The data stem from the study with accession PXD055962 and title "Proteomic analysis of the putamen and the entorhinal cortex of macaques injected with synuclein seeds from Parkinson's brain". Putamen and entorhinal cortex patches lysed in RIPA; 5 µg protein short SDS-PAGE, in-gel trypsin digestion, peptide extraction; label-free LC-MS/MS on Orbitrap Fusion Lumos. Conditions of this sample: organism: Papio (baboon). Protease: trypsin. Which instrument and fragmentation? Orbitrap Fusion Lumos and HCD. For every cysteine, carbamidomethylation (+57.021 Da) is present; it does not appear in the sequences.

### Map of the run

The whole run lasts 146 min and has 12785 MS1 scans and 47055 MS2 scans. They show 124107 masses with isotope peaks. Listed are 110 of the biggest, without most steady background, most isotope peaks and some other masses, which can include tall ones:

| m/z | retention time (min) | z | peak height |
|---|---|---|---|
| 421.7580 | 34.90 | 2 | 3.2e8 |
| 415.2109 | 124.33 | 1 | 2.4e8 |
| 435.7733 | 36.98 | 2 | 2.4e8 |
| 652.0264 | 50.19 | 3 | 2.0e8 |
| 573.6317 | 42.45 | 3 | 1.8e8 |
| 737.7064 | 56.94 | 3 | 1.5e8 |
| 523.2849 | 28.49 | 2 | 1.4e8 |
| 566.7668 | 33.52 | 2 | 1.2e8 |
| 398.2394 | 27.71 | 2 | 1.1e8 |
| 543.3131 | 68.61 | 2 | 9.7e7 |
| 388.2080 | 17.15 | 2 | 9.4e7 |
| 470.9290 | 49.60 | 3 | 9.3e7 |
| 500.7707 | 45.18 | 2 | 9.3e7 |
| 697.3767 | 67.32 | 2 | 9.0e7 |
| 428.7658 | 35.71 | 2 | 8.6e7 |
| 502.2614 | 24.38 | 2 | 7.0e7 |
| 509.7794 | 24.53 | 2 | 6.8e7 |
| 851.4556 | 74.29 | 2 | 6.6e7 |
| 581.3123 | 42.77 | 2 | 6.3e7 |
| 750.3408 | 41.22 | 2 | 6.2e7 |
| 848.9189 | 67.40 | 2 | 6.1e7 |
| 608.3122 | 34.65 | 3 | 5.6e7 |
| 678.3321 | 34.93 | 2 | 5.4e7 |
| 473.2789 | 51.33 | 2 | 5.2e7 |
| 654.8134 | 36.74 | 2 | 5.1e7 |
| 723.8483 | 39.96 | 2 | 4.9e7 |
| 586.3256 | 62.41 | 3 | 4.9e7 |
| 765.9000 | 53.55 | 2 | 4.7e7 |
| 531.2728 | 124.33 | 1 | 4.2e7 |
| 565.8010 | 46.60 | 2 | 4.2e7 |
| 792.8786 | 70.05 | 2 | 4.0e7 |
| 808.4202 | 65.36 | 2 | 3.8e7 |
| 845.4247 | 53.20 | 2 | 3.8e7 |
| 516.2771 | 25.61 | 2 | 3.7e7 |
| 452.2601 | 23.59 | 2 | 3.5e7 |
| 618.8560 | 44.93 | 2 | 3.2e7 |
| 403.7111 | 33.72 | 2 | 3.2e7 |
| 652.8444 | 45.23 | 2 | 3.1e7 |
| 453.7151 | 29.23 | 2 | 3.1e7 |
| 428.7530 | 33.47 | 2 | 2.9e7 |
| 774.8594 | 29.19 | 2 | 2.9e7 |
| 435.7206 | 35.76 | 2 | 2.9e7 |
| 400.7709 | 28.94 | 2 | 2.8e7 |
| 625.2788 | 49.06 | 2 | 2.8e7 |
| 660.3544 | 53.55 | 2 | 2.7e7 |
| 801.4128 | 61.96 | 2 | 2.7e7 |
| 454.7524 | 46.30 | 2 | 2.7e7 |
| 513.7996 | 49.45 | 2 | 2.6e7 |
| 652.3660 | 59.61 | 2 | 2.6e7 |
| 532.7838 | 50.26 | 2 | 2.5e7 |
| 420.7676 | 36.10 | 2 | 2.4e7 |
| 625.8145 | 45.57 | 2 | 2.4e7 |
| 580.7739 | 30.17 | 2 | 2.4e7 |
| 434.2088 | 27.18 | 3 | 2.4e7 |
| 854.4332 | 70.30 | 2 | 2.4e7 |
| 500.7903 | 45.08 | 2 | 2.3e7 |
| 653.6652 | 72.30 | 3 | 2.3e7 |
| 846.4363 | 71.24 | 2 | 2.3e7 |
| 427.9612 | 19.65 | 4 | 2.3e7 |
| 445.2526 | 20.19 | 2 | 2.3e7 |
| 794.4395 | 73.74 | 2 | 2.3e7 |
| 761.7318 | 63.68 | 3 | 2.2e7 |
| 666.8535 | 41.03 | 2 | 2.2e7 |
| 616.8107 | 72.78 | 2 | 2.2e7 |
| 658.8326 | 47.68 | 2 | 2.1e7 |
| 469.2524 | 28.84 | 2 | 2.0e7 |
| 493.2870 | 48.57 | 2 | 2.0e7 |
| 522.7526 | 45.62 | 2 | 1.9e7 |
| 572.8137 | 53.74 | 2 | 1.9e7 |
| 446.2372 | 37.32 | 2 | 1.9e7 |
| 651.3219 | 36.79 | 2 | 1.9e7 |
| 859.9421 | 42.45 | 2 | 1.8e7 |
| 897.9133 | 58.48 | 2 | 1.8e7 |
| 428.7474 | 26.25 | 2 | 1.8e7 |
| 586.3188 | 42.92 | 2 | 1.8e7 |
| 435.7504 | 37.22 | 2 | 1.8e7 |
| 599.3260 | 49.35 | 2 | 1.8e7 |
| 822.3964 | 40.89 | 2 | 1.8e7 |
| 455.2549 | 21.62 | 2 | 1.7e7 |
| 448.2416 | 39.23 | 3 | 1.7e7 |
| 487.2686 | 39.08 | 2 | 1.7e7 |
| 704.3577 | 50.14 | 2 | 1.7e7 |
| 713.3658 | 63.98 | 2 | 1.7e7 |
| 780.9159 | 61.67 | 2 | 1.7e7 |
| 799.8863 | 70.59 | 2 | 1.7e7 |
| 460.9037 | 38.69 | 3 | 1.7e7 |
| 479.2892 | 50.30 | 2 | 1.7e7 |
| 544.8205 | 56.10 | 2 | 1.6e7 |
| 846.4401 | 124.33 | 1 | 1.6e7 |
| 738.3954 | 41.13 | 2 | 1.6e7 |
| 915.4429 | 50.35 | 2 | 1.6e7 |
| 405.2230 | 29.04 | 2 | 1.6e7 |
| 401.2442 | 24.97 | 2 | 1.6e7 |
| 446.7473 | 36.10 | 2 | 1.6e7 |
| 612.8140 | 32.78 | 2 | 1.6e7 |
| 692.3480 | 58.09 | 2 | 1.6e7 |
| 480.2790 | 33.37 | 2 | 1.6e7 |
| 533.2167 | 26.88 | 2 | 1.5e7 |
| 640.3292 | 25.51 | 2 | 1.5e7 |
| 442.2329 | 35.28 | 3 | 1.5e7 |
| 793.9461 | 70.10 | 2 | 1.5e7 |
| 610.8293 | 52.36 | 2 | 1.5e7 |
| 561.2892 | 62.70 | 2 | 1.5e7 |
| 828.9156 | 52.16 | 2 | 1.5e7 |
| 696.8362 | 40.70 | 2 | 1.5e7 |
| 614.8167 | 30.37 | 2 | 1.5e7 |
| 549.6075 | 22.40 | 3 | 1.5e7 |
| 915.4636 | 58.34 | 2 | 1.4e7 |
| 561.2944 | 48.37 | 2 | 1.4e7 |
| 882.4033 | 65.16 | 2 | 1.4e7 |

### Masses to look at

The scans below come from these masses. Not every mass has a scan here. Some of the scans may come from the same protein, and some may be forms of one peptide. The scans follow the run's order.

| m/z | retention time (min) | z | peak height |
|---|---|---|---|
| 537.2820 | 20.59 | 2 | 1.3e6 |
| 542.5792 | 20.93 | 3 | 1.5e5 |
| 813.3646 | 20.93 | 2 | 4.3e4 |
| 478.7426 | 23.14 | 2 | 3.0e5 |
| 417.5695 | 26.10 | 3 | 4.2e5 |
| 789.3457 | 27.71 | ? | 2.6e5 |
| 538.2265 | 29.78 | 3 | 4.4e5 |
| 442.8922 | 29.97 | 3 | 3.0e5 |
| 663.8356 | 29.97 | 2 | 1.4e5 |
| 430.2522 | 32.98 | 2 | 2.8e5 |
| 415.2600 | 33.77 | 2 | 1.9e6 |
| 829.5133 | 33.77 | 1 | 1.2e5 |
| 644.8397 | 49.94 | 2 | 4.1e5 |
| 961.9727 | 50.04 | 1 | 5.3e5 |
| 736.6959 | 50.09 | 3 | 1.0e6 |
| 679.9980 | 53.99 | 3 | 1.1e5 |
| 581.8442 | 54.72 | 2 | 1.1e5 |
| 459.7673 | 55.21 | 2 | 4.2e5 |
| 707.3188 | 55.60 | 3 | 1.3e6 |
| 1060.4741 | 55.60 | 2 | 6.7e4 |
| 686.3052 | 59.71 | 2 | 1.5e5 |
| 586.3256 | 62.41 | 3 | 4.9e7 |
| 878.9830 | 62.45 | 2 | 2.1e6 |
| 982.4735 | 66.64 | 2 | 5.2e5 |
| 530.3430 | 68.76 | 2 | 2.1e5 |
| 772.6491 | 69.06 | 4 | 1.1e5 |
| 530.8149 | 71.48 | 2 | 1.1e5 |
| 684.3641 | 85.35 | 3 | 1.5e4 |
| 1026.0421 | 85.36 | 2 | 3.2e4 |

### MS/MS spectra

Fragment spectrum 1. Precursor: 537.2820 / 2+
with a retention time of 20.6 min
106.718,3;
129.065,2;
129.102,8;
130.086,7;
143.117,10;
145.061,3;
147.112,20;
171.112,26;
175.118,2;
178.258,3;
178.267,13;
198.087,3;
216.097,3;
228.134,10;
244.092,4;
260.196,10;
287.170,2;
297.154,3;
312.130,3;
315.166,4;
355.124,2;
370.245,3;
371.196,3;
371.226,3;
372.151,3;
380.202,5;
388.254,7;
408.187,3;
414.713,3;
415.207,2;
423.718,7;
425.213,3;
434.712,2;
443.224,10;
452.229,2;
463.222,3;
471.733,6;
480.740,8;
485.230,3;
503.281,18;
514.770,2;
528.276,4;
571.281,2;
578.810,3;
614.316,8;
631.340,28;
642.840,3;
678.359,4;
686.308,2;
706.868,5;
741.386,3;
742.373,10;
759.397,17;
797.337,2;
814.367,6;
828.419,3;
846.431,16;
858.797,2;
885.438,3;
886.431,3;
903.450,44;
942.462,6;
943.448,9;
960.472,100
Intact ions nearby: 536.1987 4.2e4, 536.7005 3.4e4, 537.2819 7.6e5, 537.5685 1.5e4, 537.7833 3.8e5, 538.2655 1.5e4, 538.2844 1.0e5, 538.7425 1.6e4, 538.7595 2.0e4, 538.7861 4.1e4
What each peak is: 960.47 is y9, 903.45 is y8, 631.34 is y5, 171.11 is b2, 147.11 is y1, 503.28 is y4, 759.40 is y6, 846.43 is y7, 742.37 is y6-NH3, 443.22 is b5, 143.12 is a2, 260.20 is y2, 228.13 is b3, 943.45 is y9-NH3, 129.10 is y1-H2O, 480.74 is y9++, 614.32 is y5-NH3, 130.09 is y1-NH3, 388.25 is y3, 423.72 is y7++, 814.37 is b8, 942.46 is y9-H2O, 471.73 is y9-H2O++, 380.20 is y6++, 528.28 is parent-H2O++, 315.17 is b4, 244.09 is internal QD, 371.23 is y3-NH3, 414.71 is y7-H2O++, 886.43 is y8-NH3, 145.06 is internal GS, 372.15 is internal QQD, 885.44 is y8-H2O, 371.20 is y6-H2O++, 216.10 is internal SQ, 297.15 is b4-H2O, 370.25 is y3-H2O, 425.21 is b5-H2O, 741.39 is y6-H2O, 198.09 is internal SQ-H2O, 828.42 is y7-H2O, 415.21 is y7-NH3++, 797.34 is b8-NH3, 287.17 is a4, 571.28 is b6, 452.23 is y8++, 686.31 is b7
Proposed peptide: LGGSQQDQIK, 99%

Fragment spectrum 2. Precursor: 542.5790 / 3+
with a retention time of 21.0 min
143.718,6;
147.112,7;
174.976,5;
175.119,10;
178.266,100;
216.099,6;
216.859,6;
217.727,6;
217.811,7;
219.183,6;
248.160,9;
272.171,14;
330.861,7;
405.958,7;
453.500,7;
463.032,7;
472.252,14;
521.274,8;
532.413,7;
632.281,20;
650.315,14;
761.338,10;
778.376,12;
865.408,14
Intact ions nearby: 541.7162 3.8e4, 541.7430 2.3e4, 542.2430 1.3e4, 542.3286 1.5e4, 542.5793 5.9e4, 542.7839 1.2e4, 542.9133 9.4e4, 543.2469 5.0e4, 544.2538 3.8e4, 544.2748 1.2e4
What each peak is: 632.28 is b5, 472.25 is b4, 650.32 is y5, 865.41 is y7, 778.38 is y6, 248.16 is y2, 521.27 is y4, 147.11 is y1
Proposed peptide: LRSDCESQECITK, 99%

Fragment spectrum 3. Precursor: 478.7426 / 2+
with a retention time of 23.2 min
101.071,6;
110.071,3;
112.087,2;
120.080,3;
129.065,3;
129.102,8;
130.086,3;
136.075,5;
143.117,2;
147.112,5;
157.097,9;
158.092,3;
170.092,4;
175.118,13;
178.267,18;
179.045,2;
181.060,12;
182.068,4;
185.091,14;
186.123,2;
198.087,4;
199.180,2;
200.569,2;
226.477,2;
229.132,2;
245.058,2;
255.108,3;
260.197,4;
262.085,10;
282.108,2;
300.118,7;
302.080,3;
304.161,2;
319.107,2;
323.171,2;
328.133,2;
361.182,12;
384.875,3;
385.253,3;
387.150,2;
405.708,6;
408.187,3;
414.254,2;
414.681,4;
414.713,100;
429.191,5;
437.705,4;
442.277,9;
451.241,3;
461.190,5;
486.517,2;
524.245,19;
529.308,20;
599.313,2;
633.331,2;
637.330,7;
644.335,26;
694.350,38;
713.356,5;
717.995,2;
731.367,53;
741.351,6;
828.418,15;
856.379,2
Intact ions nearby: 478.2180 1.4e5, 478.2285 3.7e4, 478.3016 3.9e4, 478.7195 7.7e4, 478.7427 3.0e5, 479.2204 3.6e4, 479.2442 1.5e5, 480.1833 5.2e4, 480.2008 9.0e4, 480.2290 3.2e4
What each peak is: 414.71 is y8++, 731.37 is y7, 644.34 is y6, 529.31 is y5, 828.42 is y8, 185.09 is internal PS, 175.12 is y1, 157.10 is internal PS-CO, 442.28 is y4, 300.12 is internal PSD, 101.07 is a2, 405.71 is y8-H2O++, 713.36 is y7-H2O, 129.07 is b2, 385.25 is y3, 158.09 is y1-NH3, 387.15 is internal PSDS, 282.11 is internal PSD-H2O, 112.09 is Imm-R-NH3
Proposed peptide: GAPSDSGPLR, 99%

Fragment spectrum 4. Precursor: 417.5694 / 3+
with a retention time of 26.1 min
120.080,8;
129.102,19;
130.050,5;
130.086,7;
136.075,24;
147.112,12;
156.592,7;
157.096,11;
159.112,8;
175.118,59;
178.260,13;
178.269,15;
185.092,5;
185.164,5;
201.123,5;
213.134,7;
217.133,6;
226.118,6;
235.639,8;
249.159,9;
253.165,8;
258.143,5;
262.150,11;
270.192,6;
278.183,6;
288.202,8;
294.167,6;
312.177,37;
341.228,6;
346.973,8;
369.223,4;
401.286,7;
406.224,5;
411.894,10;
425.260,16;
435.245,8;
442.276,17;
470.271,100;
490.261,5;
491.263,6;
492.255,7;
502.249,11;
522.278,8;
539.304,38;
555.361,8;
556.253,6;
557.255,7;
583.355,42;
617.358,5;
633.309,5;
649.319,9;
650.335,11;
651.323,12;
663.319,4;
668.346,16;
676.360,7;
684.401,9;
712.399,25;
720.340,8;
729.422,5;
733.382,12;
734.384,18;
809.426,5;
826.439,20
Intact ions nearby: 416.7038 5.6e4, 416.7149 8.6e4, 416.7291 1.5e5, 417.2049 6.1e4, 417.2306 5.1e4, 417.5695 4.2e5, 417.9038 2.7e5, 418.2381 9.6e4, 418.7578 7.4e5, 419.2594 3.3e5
What each peak is: 470.27 is b4, 175.12 is y1, 583.36 is b5, 539.30 is y4, 312.18 is y2, 712.40 is b6, 826.44 is b7, 442.28 is a4, 425.26 is y3, 668.35 is y5, 651.32 is y5-NH3, 650.34 is y5-H2O, 411.89 is parent-NH3+++, 684.40 is a6, 555.36 is a5, 235.64 is b4++, 253.17 is b2-NH3, 522.28 is y4-NH3, 156.59 is y2++, 213.13 is y3++, 491.26 is y8++, 294.17 is y2-H2O, 341.23 is b3, 270.19 is b2
Proposed peptide: LRAEIENLHR, 99%

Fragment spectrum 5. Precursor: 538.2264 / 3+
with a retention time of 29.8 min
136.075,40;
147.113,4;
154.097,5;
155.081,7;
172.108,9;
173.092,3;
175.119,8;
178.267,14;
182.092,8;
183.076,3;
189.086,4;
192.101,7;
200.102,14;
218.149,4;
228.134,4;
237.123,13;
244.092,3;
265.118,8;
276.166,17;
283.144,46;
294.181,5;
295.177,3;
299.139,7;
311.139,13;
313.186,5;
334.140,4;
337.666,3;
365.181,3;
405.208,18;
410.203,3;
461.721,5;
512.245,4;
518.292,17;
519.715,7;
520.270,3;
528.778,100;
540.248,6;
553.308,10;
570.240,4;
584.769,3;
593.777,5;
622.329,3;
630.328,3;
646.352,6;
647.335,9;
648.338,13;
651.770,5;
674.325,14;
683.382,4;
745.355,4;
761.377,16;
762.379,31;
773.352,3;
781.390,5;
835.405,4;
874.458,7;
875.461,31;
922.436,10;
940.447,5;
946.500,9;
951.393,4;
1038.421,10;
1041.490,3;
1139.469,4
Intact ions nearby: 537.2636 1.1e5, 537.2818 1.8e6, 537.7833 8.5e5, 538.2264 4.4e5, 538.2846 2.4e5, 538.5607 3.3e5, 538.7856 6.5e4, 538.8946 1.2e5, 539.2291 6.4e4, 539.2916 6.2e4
What each peak is: 283.14 is a2, 136.08 is Imm-Y, 311.14 is b2, 553.31 is y5, 1038.42 is y10, 519.72 is y10++, 651.77 is y12++, 940.45 is y10-H3PO4, 570.24 is y11++, 1139.47 is y11, 218.15 is y2, 951.39 is y9, 147.11 is y1, 622.33 is y6-H3PO4, 1041.49 is y11-H3PO4
Proposed peptide: FYYTSGSSS[+79.9663]PTHAK, 65% or FYYTSGSS[+79.9663]SPTHAK, 15% or FYYTSGS[+79.9663]SSPTHAK, 10%
The fragments leave the site open.

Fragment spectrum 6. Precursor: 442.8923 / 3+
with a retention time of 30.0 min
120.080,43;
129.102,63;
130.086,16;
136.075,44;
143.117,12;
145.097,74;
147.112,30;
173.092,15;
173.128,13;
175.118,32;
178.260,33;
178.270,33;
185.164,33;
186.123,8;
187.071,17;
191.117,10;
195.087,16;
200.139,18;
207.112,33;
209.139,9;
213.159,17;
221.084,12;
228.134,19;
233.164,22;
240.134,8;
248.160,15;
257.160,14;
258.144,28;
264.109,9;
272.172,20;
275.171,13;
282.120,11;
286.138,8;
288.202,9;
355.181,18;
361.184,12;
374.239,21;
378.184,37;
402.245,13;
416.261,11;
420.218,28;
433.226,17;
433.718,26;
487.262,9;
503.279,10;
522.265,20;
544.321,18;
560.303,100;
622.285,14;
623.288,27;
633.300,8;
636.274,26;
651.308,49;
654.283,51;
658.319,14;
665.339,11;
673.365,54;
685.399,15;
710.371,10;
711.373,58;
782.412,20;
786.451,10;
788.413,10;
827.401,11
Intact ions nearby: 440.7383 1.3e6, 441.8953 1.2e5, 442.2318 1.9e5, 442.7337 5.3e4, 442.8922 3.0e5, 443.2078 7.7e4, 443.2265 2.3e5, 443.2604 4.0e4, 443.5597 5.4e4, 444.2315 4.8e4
What each peak is: 560.30 is y5, 129.10 is y1-H2O, 654.28 is b7, 147.11 is y1, 258.14 is y2-NH3, 636.27 is b7-H2O, 374.24 is y3, 228.13 is internal GLG, 195.09 is b2, 130.09 is y1-NH3, 257.16 is y2-H2O, 275.17 is y2, 282.12 is b3, 503.28 is y4, 264.11 is b3-H2O, 286.14 is internal DGL
Proposed peptide: GHSLSDGLGEVQK, 99%

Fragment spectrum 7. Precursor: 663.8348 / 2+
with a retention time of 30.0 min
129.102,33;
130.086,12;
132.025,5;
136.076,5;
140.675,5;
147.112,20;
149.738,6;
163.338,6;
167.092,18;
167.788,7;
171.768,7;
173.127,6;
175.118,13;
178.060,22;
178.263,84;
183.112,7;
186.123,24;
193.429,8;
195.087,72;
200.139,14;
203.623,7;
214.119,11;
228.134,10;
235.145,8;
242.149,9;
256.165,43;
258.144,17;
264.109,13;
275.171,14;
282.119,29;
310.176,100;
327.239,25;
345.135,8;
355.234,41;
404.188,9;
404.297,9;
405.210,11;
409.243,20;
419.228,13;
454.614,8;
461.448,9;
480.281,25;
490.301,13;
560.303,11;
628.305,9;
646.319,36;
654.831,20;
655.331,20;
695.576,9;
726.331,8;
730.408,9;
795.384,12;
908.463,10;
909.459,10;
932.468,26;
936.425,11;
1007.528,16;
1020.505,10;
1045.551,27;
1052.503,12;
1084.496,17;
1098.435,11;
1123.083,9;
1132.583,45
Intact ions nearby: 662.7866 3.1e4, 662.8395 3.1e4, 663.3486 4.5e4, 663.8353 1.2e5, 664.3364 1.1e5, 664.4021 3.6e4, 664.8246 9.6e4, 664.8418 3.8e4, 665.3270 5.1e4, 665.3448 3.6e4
The same neutral mass as scan 6, at another charge and at about the same time. The peaks in common include that scan's b2, b3, y1, y2 and y5.
What each peak is: 195.09 is b2, 1132.58 is y11, 129.10 is y1-H2O, 282.12 is b3, 1045.55 is y10, 932.47 is y9, 655.33 is parent-H2O++ isotope, 147.11 is y1, 654.83 is parent-H2O++, 167.09 is a2, 258.14 is y2-NH3, 275.17 is y2, 264.11 is b3-H2O, 1052.50 is b11, 130.09 is y1-NH3, 560.30 is y5, 228.13 is internal GLG, 730.41 is y7
Proposed peptide: GHSLSDGLGEVQK, 99%

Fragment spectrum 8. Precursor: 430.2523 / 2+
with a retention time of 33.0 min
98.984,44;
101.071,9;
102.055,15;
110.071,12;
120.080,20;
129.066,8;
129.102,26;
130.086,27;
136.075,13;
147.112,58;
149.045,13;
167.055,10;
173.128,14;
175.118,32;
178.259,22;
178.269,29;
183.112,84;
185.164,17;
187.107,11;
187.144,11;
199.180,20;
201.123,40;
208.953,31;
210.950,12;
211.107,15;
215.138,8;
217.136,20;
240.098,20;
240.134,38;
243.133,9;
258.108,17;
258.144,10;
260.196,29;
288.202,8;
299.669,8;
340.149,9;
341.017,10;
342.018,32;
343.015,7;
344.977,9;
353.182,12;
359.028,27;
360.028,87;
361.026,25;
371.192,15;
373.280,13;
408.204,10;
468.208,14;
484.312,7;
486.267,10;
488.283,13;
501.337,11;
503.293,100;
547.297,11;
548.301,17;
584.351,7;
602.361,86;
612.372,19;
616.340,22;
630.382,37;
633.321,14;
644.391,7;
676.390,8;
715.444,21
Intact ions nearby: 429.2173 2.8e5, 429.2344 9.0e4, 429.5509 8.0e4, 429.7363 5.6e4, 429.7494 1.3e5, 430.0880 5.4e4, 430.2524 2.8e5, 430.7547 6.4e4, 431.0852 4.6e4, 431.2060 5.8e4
What each peak is: 503.29 is y4, 602.36 is y5, 240.13 is b3-H2O, 175.12 is y1, 715.44 is y6, 486.27 is y4-NH3, 258.14 is b3, 288.20 is y2, 584.35 is y5-H2O
Proposed peptide: GSLVNTLR, 99%

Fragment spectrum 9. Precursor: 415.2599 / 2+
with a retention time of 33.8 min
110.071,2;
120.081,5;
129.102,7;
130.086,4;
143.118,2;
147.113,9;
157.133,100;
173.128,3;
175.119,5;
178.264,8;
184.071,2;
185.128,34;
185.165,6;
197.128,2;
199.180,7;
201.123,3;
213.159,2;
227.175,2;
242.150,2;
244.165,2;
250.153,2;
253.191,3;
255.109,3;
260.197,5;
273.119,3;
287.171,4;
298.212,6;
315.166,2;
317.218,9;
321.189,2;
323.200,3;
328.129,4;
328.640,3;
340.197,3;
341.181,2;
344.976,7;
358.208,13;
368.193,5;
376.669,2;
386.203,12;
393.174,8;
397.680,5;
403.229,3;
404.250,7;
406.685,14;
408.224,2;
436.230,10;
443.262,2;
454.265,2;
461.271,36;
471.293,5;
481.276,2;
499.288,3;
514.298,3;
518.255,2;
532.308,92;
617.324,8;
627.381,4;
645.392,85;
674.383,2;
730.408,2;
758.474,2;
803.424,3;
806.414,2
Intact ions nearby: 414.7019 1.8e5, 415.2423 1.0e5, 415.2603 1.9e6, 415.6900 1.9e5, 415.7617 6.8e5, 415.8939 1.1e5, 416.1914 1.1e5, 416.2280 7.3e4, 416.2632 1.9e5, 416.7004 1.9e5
What each peak is: 157.13 is a2, 532.31 is y6, 645.39 is y7, 461.27 is y5, 185.13 is b2, 147.11 is y1, 317.22 is y3, 129.10 is y1-H2O, 404.25 is y4, 199.18 is internal LI-CO, 298.21 is b3, 260.20 is y2, 130.09 is y1-NH3, 627.38 is y7-H2O, 273.12 is internal AGSG, 514.30 is y6-H2O, 323.20 is y7++, 315.17 is internal GSGL, 758.47 is y8, 227.18 is internal LI, 443.26 is y5-H2O, 242.15 is internal IAG
Proposed peptide: ALIAGSGLK, 99%

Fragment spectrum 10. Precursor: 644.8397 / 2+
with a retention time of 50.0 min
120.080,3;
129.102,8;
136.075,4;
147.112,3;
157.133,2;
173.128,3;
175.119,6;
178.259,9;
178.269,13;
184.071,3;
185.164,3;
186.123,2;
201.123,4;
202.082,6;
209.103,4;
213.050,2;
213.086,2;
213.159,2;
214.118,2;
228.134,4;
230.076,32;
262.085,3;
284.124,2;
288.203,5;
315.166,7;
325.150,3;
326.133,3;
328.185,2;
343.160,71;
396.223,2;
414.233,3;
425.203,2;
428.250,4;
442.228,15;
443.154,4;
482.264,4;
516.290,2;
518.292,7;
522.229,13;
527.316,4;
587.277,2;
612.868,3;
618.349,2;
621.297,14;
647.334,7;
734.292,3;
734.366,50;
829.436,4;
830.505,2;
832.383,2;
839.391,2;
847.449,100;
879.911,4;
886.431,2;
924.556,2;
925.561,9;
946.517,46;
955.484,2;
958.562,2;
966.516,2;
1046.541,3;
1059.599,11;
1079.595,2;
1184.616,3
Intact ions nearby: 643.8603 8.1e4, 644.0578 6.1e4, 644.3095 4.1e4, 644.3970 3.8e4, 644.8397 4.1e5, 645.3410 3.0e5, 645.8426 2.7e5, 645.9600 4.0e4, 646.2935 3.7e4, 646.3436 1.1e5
What each peak is: 847.45 is y7, 343.16 is b3, 734.37 is y6, 946.52 is y8, 230.08 is b2, 442.23 is b4, 1059.60 is y9, 315.17 is a3, 647.33 is y5, 518.29 is y4, 175.12 is y1, 202.08 is a2, 288.20 is y2, 201.12 is internal IS, 829.44 is y7-H2O, 185.16 is internal LV-CO, 326.13 is b3-NH3, 173.13 is internal IS-CO, 325.15 is b3-H2O, 414.23 is a4, 213.05 is b2-NH3, 328.19 is internal DLV, 213.16 is internal LV, 425.20 is b4-NH3
Proposed peptide: NDLVISETELR, 99%

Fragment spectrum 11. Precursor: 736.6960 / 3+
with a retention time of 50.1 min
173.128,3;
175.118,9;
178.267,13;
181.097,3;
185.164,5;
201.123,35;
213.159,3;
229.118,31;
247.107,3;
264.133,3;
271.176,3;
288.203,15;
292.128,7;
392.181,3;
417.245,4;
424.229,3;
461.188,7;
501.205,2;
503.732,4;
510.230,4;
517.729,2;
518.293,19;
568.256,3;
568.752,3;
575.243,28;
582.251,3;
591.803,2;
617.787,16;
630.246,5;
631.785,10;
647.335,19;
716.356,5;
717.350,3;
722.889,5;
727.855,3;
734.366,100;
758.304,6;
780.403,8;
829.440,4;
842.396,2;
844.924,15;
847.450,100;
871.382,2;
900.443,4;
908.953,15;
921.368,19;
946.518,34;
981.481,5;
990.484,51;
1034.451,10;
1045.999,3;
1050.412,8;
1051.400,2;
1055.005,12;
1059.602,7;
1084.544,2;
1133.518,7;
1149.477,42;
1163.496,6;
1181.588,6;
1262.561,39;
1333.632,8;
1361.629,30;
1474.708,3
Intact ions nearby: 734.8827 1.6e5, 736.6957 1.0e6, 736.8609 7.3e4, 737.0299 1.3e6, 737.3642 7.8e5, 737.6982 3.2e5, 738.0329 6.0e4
Against scan 10, this peptide measures about 919.40 Da heavier. The peaks in common include that scan's y1, y2, y4, y5, y6, y7, y8 and y9. Shifted by that mass: that scan's b2 to 1149.48 (b9 here), b3 to 1262.56 (b10 here), b4 to 1361.63 (b11 here).
What each peak is: 734.37 is y6, 847.45 is y7, 990.48 is y16++, 1149.48 is b9, 1262.56 is b10, 201.12 is a2, 946.52 is y8, 229.12 is b2, 1361.63 is b11, 575.24 is b9++, 518.29 is y4, 647.34 is y5, 844.92 is y14++, 908.95 is y15++, 288.20 is y2, 1055.01 is y17++, 631.79 is b10++, 1034.45 is b8, 175.12 is y1, 780.40 is y13++, 1333.63 is a11, 292.13 is internal YQ, 1059.60 is y9, 722.89 is y12++, 185.16 is internal LV-CO, 981.48 is y16-H2O++, 716.36 is y6-H2O, 900.44 is y15-NH3++, 417.25 is y3, 829.44 is y7-H2O, 392.18 is b3, 264.13 is internal YQ-CO, 1046.00 is y17-H2O++, 424.23 is y7++, 271.18 is y2-NH3, 1474.71 is b12, 213.16 is internal LV, 501.21 is internal DRND, 517.73 is b8++
Proposed peptide: VEYQEDRNDLVISETELR, 99%

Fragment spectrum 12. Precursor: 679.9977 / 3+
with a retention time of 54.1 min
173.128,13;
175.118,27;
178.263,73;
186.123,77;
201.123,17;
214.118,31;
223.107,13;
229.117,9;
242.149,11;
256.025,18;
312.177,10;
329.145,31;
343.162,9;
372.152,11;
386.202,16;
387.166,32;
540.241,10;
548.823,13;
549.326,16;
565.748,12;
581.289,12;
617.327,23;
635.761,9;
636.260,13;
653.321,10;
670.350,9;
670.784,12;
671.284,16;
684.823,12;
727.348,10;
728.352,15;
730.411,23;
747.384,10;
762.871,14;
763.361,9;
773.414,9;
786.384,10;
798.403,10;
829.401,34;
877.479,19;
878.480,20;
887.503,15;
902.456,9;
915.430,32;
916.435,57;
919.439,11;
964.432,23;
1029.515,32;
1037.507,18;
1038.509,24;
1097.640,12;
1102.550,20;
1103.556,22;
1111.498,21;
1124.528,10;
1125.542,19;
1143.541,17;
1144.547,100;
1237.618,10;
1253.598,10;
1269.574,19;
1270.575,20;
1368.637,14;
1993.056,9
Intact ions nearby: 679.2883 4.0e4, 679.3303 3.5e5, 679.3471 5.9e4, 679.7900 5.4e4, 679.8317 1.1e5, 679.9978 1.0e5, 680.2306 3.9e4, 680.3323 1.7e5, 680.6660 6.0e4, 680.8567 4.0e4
What each peak is: 175.12 is y1, 964.43 is y8, 1111.50 is y9, 1270.58 is y11 isotope, 1269.57 is y11, 201.12 is b2, 386.20 is b4, 762.87 is y14++, 1368.64 is y12, 173.13 is a2, 684.82 is y12++, 919.44 is y17++, 653.32 is b7-NH3, 312.18 is y2, 670.35 is b7
Proposed peptide: LSNAQGVVSAFSTM[+15.9949]MSVHR, 50% or LSNAQGVVSAFSTMM[+15.9949]SVHR, 50%
The fragments leave the site open.
Probable co-eluting peptide: GKENQLQLSCFINQEVK (3+, m/z 679.01): 186.12 is b2, 617.33 is y5, 730.41 is y6, 798.40 is b7, 877.48 is y7, 1037.51 is y8, 1237.62 is y10

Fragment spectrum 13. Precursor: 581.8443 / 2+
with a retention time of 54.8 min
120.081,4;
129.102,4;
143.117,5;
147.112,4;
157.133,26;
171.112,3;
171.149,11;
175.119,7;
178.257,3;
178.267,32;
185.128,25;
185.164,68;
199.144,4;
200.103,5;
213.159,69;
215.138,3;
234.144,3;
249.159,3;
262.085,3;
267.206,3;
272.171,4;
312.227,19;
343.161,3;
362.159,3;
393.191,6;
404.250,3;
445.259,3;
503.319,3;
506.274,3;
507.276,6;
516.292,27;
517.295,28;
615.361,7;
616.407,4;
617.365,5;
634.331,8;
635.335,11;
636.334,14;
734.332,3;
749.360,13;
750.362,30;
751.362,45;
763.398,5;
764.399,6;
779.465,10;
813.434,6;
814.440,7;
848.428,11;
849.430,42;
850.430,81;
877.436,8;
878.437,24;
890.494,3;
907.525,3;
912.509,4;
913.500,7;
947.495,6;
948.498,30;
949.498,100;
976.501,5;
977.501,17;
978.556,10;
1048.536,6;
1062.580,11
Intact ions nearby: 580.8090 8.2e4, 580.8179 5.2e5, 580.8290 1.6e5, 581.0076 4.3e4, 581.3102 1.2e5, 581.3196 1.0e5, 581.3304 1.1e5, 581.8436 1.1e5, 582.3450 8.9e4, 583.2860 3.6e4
What each peak is: 157.13 is a2, 185.13 is b2, 779.47 is y7, 978.56 is y9, 616.41 is y6, 147.11 is y1, 129.10 is y1-H2O, 912.51 is b9-NH3, 445.26 is y8-H2O++, 503.32 is y5, 907.53 is y8, 234.14 is y2, 890.49 is y8-NH3, 404.25 is y4
Proposed peptide: ALAQYLVAVSK, 90%
Probable co-eluting peptide: VLVVDQLSMR (2+, m/z 580.33): 175.12 is y1, 213.16 is b2, 312.23 is b3, 393.19 is y3, 506.27 is y4, 634.33 is y5, 749.36 is y6, 848.43 is y7, 947.50 is y8

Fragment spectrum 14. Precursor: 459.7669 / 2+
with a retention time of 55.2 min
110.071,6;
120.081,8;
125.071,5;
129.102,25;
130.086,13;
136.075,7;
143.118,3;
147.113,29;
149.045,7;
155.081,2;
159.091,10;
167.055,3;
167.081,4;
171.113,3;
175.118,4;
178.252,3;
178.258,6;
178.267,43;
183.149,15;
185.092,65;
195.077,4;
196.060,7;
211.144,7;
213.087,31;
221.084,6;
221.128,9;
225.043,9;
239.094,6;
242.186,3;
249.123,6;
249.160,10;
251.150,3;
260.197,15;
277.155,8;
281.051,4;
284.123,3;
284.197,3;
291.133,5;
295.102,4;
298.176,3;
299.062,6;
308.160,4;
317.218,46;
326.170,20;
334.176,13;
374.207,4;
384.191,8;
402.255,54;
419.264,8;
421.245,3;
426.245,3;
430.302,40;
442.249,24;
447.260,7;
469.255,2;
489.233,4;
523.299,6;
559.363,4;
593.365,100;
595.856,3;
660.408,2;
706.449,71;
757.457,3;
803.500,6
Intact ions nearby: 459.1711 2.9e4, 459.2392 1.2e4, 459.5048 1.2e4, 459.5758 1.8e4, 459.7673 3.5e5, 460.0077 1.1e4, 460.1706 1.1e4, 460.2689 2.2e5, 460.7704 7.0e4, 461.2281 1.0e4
What each peak is: 593.37 is y5, 706.45 is y6, 185.09 is a2, 402.26 is y7++, 317.22 is y3, 430.30 is y4, 213.09 is b2, 147.11 is y1, 129.10 is y1-H2O, 326.17 is b3, 183.15 is internal PL-CO, 260.20 is y2, 334.18 is internal YIG, 130.09 is y1-NH3, 249.16 is internal LY-CO, 277.16 is internal LY, 136.08 is Imm-Y, 447.26 is internal LYIG, 211.14 is internal PL, 803.50 is y7, 374.21 is internal PLY, 489.23 is b4, 308.16 is b3-H2O, 195.08 is b2-H2O, 143.12 is internal IG-CO, 171.11 is internal IG, 298.18 is a3, 242.19 is y2-H2O, 284.20 is internal IGL
Proposed peptide: DPLYIGLK, 99%

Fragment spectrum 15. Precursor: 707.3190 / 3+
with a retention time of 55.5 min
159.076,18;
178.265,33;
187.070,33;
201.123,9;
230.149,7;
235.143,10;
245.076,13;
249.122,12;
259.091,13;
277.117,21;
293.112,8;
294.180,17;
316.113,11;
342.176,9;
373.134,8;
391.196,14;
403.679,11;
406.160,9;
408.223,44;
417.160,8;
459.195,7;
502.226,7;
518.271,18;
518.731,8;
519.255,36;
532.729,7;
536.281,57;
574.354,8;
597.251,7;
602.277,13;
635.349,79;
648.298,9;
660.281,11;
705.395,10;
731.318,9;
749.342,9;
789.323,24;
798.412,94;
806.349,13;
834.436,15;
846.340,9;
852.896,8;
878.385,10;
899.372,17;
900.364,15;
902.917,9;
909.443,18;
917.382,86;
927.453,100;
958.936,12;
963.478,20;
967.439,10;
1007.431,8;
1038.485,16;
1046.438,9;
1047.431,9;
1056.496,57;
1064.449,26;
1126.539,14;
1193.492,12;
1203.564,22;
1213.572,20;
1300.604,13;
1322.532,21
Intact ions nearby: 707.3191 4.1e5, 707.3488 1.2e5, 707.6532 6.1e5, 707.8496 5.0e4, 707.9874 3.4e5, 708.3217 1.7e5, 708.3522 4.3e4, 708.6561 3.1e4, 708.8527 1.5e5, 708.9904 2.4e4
What each peak is: 927.45 is y7, 798.41 is y6, 917.38 is b8, 635.35 is y5, 1056.50 is y8, 536.28 is y4, 408.22 is y3, 519.26 is y4-NH3, 187.07 is b2, 1064.45 is b9, 789.32 is b7, 1203.56 is y9, 277.12 is internal FE, 1322.53 is b11, 909.44 is y7-H2O, 518.27 is y4-H2O, 159.08 is a2, 294.18 is y2, 899.37 is b8-H2O, 1038.49 is y8-H2O, 391.20 is y3-NH3, 259.09 is internal EE, 245.08 is internal DE, 249.12 is internal FE-CO, 1193.49 is b10, 958.94 is y15-NH3++, 660.28 is b6, 316.11 is b3, 967.44 is y15++, 1047.43 is b9-NH3, 902.92 is y14++, 1046.44 is b9-H2O, 342.18 is internal VQN, 406.16 is internal FEE, 417.16 is b4, 293.11 is internal EY, 373.13 is internal DEQ, 597.25 is b10++, 459.20 is b8++, 532.73 is b9++, 230.15 is internal TK
Proposed peptide: ADETKDEQFEEYVQNFK, 99%

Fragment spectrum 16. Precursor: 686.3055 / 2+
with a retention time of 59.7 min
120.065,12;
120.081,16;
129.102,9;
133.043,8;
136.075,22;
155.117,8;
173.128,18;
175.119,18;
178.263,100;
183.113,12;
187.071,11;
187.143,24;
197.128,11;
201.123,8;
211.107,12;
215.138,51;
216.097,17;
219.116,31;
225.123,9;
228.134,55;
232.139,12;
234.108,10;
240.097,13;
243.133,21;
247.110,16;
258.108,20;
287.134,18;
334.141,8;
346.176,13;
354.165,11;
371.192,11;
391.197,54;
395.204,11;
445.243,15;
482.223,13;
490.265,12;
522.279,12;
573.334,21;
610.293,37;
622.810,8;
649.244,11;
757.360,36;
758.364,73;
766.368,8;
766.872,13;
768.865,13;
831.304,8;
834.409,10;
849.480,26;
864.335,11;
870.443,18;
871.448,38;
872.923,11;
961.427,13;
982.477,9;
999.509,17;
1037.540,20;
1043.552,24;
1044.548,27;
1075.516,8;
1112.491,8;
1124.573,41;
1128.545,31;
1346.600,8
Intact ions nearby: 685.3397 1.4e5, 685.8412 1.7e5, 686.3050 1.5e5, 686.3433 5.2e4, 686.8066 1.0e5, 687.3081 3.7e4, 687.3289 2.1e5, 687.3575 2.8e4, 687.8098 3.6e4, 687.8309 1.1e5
What each peak is: 228.13 is b2, 391.20 is b3, 136.08 is Imm-Y, 287.13 is y3-H2O, 216.10 is y2-H2O, 120.08 is Imm-F, 211.11 is b2-NH3, 490.27 is b4, 120.07 is y1, 864.34 is y8-H2O, 234.11 is y2
Proposed peptide: LNYVFDEGEANT, 90%

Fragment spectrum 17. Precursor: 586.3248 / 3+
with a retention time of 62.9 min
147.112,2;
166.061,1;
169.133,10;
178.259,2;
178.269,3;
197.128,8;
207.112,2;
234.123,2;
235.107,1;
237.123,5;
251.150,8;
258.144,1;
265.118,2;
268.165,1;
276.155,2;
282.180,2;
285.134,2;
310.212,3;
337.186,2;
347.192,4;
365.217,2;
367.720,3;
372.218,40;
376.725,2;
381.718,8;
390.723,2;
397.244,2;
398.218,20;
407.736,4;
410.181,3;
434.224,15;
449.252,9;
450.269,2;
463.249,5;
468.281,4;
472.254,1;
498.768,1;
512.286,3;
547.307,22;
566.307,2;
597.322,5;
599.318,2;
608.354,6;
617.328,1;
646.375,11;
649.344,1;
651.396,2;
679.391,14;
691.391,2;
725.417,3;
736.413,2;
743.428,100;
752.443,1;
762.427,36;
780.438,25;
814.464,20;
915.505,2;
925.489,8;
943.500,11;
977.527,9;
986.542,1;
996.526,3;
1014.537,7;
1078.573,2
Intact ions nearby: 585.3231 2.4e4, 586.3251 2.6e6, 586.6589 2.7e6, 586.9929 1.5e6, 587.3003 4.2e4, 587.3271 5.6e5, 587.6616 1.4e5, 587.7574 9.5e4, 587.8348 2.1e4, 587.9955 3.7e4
What each peak is: 743.43 is y7, 372.22 is y7++, 762.43 is b7-H2O, 780.44 is b7, 547.31 is y5, 398.22 is b3, 814.46 is y8, 434.22 is y4, 679.39 is b6, 943.50 is b8, 646.38 is y6, 169.13 is internal PV-CO, 977.53 is y9, 251.15 is b2, 925.49 is b8-H2O, 197.13 is internal PV, 381.72 is b7-H2O++, 1014.54 is b9, 608.35 is b5, 597.32 is internal PVISAE, 237.12 is internal TY-CO, 463.25 is b8-H2O++, 407.74 is y8++, 347.19 is y3, 468.28 is internal PVISA, 310.21 is internal PVI, 996.53 is b9-H2O, 725.42 is y7-H2O, 397.24 is internal PVIS, 390.72 is b7++, 915.51 is a8, 1078.57 is y10, 207.11 is internal YA-CO, 265.12 is internal TY, 285.13 is internal HF, 282.18 is internal PLA, 276.16 is y2, 147.11 is y1, 651.40 is a6, 566.31 is y11-H2O++, 258.14 is y2-H2O, 986.54 is a9, 235.11 is internal YA, 268.17 is internal APV, 617.33 is internal PLATYA, 498.77 is b9-H2O++, 752.44 is a7, 472.25 is b8++
Proposed peptide: IHFPLATYAPVISAEK, 99%

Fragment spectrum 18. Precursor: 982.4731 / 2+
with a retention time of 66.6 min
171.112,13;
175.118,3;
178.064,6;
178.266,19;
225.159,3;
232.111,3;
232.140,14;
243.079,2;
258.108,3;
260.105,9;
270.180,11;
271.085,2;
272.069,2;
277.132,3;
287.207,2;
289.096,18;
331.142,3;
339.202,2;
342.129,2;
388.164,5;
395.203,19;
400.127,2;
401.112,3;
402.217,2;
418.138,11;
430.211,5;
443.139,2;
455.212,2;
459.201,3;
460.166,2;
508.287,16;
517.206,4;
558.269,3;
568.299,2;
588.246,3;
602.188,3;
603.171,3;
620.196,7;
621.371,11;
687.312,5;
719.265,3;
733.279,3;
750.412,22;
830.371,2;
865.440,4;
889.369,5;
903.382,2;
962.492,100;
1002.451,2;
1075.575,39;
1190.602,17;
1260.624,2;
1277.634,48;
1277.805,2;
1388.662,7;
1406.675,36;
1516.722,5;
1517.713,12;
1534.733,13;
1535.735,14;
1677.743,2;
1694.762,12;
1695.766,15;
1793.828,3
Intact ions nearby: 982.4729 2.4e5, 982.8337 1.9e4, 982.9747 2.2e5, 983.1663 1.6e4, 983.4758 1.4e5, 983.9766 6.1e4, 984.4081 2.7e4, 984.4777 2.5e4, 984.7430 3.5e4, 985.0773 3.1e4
What each peak is: 962.49 is y8, 1277.63 is y11, 1075.58 is y9, 1406.68 is y12, 750.41 is y6, 395.20 is y3, 289.10 is internal CQ, 1190.60 is y10, 508.29 is y4, 1695.77 is y14 isotope, 232.14 is y2, 1535.74 is y13 isotope, 171.11 is b2, 1534.73 is y13, 1694.76 is y14, 1517.71 is y13-NH3, 270.18 is b3, 621.37 is y5, 418.14 is internal CQE, 260.11 is internal VC, 1388.66 is y12-H2O, 430.21 is b4, 687.31 is b6, 1516.72 is y13-H2O, 388.16 is internal VCQ, 889.37 is b8, 865.44 is y7, 517.21 is internal VCQE, 258.11 is internal QE, 1793.83 is y15, 175.12 is y1, 232.11 is internal VC-CO, 558.27 is b5, 455.21 is internal LPDE, 1002.45 is b9, 1677.74 is y14-NH3, 460.17 is internal QESD, 400.13 is internal CQE-H2O, 342.13 is internal PDE, 402.22 is a4, 568.30 is internal PDELL
Proposed peptide: AVVCQESDLPDELLYGR, 99%

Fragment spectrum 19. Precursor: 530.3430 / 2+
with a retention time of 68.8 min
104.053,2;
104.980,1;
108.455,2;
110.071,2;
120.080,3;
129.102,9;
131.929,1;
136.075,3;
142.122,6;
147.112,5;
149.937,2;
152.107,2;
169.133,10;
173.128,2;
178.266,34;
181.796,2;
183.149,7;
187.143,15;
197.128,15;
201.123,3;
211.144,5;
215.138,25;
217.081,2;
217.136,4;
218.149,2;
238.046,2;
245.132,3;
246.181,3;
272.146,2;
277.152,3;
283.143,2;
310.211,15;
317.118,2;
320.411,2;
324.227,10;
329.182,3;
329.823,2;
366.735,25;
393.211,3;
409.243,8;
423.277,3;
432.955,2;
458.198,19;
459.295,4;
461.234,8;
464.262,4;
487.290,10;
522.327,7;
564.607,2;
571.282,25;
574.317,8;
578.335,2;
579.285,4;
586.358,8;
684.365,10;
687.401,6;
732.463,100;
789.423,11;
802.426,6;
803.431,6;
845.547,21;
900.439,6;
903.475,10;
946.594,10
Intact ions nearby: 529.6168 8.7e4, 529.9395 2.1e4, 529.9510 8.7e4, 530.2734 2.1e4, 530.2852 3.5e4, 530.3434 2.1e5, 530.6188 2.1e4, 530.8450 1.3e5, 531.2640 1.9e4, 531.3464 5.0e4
What each peak is: 732.46 is y6, 366.74 is y6++, 215.14 is b2, 845.55 is y7, 197.13 is b2-H2O, 187.14 is a2, 310.21 is b3-H2O, 487.29 is internal PILY, 946.59 is y8, 324.23 is internal IPI, 129.10 is y1-H2O, 586.36 is internal PILYV, 409.24 is y3, 183.15 is internal IP-CO, 522.33 is y4, 147.11 is y1, 211.14 is internal IP, 246.18 is y2, 136.08 is Imm-Y, 423.28 is y7++, 277.15 is internal LY
Proposed peptide: LTIPILYVK, 99%

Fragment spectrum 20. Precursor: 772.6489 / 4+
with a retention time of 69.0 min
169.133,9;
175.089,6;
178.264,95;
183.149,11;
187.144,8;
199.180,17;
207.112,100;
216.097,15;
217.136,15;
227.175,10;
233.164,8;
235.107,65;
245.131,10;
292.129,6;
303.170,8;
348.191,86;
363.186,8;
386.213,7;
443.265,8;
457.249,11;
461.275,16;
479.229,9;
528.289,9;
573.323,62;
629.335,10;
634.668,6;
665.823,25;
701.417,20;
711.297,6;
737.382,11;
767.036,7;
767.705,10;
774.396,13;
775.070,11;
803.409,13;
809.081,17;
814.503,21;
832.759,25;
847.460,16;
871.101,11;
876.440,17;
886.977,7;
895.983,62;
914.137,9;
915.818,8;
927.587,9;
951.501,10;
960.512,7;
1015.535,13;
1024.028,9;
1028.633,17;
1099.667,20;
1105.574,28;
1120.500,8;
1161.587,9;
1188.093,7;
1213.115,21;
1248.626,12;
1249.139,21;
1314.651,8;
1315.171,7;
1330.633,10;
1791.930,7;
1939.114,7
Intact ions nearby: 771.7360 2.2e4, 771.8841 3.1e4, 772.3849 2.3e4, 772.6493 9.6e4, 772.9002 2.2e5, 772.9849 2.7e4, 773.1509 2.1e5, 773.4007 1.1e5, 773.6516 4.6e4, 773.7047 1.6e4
What each peak is: 207.11 is a2, 348.19 is b3, 235.11 is b2, 573.32 is y5, 895.98 is y16++, 1105.57 is y19++, 832.76 is y22+++, 814.50 is y7, 1213.12 is y21++, 701.42 is y6, 1099.67 is y10, 199.18 is internal LL-CO, 1028.63 is y9, 809.08 is y21+++, 876.44 is y23+++, 847.46 is y15++, 461.28 is b4, 216.10 is internal SQ, 217.14 is internal LM-CO, 1015.54 is y18-NH3++, 1248.63 is y22++, 737.38 is y19+++, 245.13 is internal LM, 227.18 is internal LL, 951.50 is y17-NH3++, 927.59 is y8, 914.14 is y24+++, 363.19 is y3, 443.27 is b4-H2O, 886.98 is y16-H2O++, 292.13 is internal QY
Proposed peptide: SFLLMASQYQQPHENDVATLLKPISEK, 99%

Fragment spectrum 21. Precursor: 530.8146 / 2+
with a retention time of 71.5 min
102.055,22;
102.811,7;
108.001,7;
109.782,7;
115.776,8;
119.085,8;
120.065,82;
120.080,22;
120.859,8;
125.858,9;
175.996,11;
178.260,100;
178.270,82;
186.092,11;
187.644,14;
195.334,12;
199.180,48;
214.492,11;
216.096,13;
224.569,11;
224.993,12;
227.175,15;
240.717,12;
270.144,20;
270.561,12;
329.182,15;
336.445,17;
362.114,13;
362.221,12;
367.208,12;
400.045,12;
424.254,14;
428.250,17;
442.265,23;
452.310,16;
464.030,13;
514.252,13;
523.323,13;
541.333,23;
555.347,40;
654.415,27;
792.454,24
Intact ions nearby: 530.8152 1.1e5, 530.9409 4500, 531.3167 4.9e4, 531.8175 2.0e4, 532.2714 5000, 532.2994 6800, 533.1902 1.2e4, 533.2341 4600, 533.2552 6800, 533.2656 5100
What each peak is: 120.07 is y1, 199.18 is a2, 555.35 is b5, 654.42 is b6, 442.27 is b4, 102.06 is y1-H2O, 428.25 is internal SQIV, 329.18 is internal ISQ, 227.18 is b2, 424.25 is b4-H2O
Proposed peptide: LISQIVSSIT, 99%

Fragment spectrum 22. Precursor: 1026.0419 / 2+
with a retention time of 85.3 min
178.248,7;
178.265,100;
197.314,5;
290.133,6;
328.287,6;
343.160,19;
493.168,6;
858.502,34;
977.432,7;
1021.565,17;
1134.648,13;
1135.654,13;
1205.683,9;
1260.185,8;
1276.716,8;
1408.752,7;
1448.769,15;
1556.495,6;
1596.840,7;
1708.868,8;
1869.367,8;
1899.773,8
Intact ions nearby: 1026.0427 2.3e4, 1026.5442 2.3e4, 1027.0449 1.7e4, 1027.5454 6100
What each peak is: 858.50 is y8, 343.16 is b3, 1021.57 is y9, 1448.77 is y14, 1135.65 is y10 isotope, 1134.65 is y10, 1205.68 is y11, 1276.72 is y12
Proposed peptide: LNDLFGDAALYPSLTTLAR, 90%

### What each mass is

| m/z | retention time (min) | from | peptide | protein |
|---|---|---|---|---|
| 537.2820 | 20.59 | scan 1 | LGGSQQDQIK | TALDO1 |
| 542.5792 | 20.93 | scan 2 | LRSDCESQECITK | LANCL2 |
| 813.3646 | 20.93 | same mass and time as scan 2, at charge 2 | LRSDCESQECITK | LANCL2 |
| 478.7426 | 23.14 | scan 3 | GAPSDSGPLR | AMPH |
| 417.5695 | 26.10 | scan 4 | LRAEIENLHR | MOG |
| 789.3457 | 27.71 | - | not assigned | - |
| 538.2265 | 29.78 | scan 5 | FYYTSGSSS[+79.9663]PTHAK (site uncertain) | CLDN11 |
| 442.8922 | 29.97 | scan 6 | GHSLSDGLGEVQK | MTX2 |
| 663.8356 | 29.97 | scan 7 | GHSLSDGLGEVQK | MTX2 |
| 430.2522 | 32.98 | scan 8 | GSLVNTLR | ACSBG1 |
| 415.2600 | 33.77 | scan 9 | ALIAGSGLK | SUCLA2 |
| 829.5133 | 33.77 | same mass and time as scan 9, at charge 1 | ALIAGSGLK | SUCLA2 |
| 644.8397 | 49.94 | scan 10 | NDLVISETELR | CAP2 |
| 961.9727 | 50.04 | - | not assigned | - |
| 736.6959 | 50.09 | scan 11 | VEYQEDRNDLVISETELR | CAP2 |
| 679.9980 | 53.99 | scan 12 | LSNAQGVVSAFSTM[+15.9949]MSVHR (site uncertain) | ATP synthase peripheral stalk subunit OSCP, mitochondrial (A0A096NJ86) |
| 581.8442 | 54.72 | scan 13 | ALAQYLVAVSK | HTT |
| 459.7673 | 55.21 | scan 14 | DPLYIGLK | ME3 |
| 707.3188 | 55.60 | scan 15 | ADETKDEQFEEYVQNFK | AMPH |
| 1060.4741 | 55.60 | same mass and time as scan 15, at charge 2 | ADETKDEQFEEYVQNFK | AMPH |
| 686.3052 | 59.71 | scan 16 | LNYVFDEGEANT | PLCXD3 |
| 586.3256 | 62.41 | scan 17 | IHFPLATYAPVISAEK | Tubulin alpha chain (A0A096P3B3) |
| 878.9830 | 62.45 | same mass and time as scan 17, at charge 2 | IHFPLATYAPVISAEK | Tubulin alpha chain (A0A096P3B3) |
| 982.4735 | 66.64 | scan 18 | AVVCQESDLPDELLYGR | LANCL2 |
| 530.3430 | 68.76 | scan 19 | LTIPILYVK | GSK3A |
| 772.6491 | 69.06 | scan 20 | SFLLMASQYQQPHENDVATLLKPISEK | CAP2 |
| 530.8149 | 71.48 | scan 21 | LISQIVSSIT | Tubulin alpha chain (A0A096P3B3) |
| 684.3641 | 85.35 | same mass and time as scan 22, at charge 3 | LNDLFGDAALYPSLTTLAR | HTT |
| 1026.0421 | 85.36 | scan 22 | LNDLFGDAALYPSLTTLAR | HTT |

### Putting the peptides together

- Scans 2 and 18: 2 peptides of LanC-like protein 2 (LANCL2, A0A096NW13, Papio anubis). These scans cover residues 165-177 and 184-200 of its 450 residues.
- Scans 3 and 15: 2 peptides of Amphiphysin (AMPH, A0A8I5NPU8, Papio anubis). These scans cover residues 31-47 and 247-256 of its 868 residues.
- Scans 10, 11 and 20: 3 peptides of Adenylyl cyclase-associated protein (CAP2, A0A096NL41, Papio anubis). These scans cover residues 87-113 and 334-351 of its 477 residues.
- Scans 13 and 22: 2 peptides of Huntingtin (HTT, A0A096ML42, Papio anubis). These scans cover residues 2197-2226 of its 3134 residues.
- Scans 17 and 21: 2 peptides of Tubulin alpha chain (A0A096P3B3, Papio anubis). These scans cover residues 230-239 and 265-280 of its 449 residues.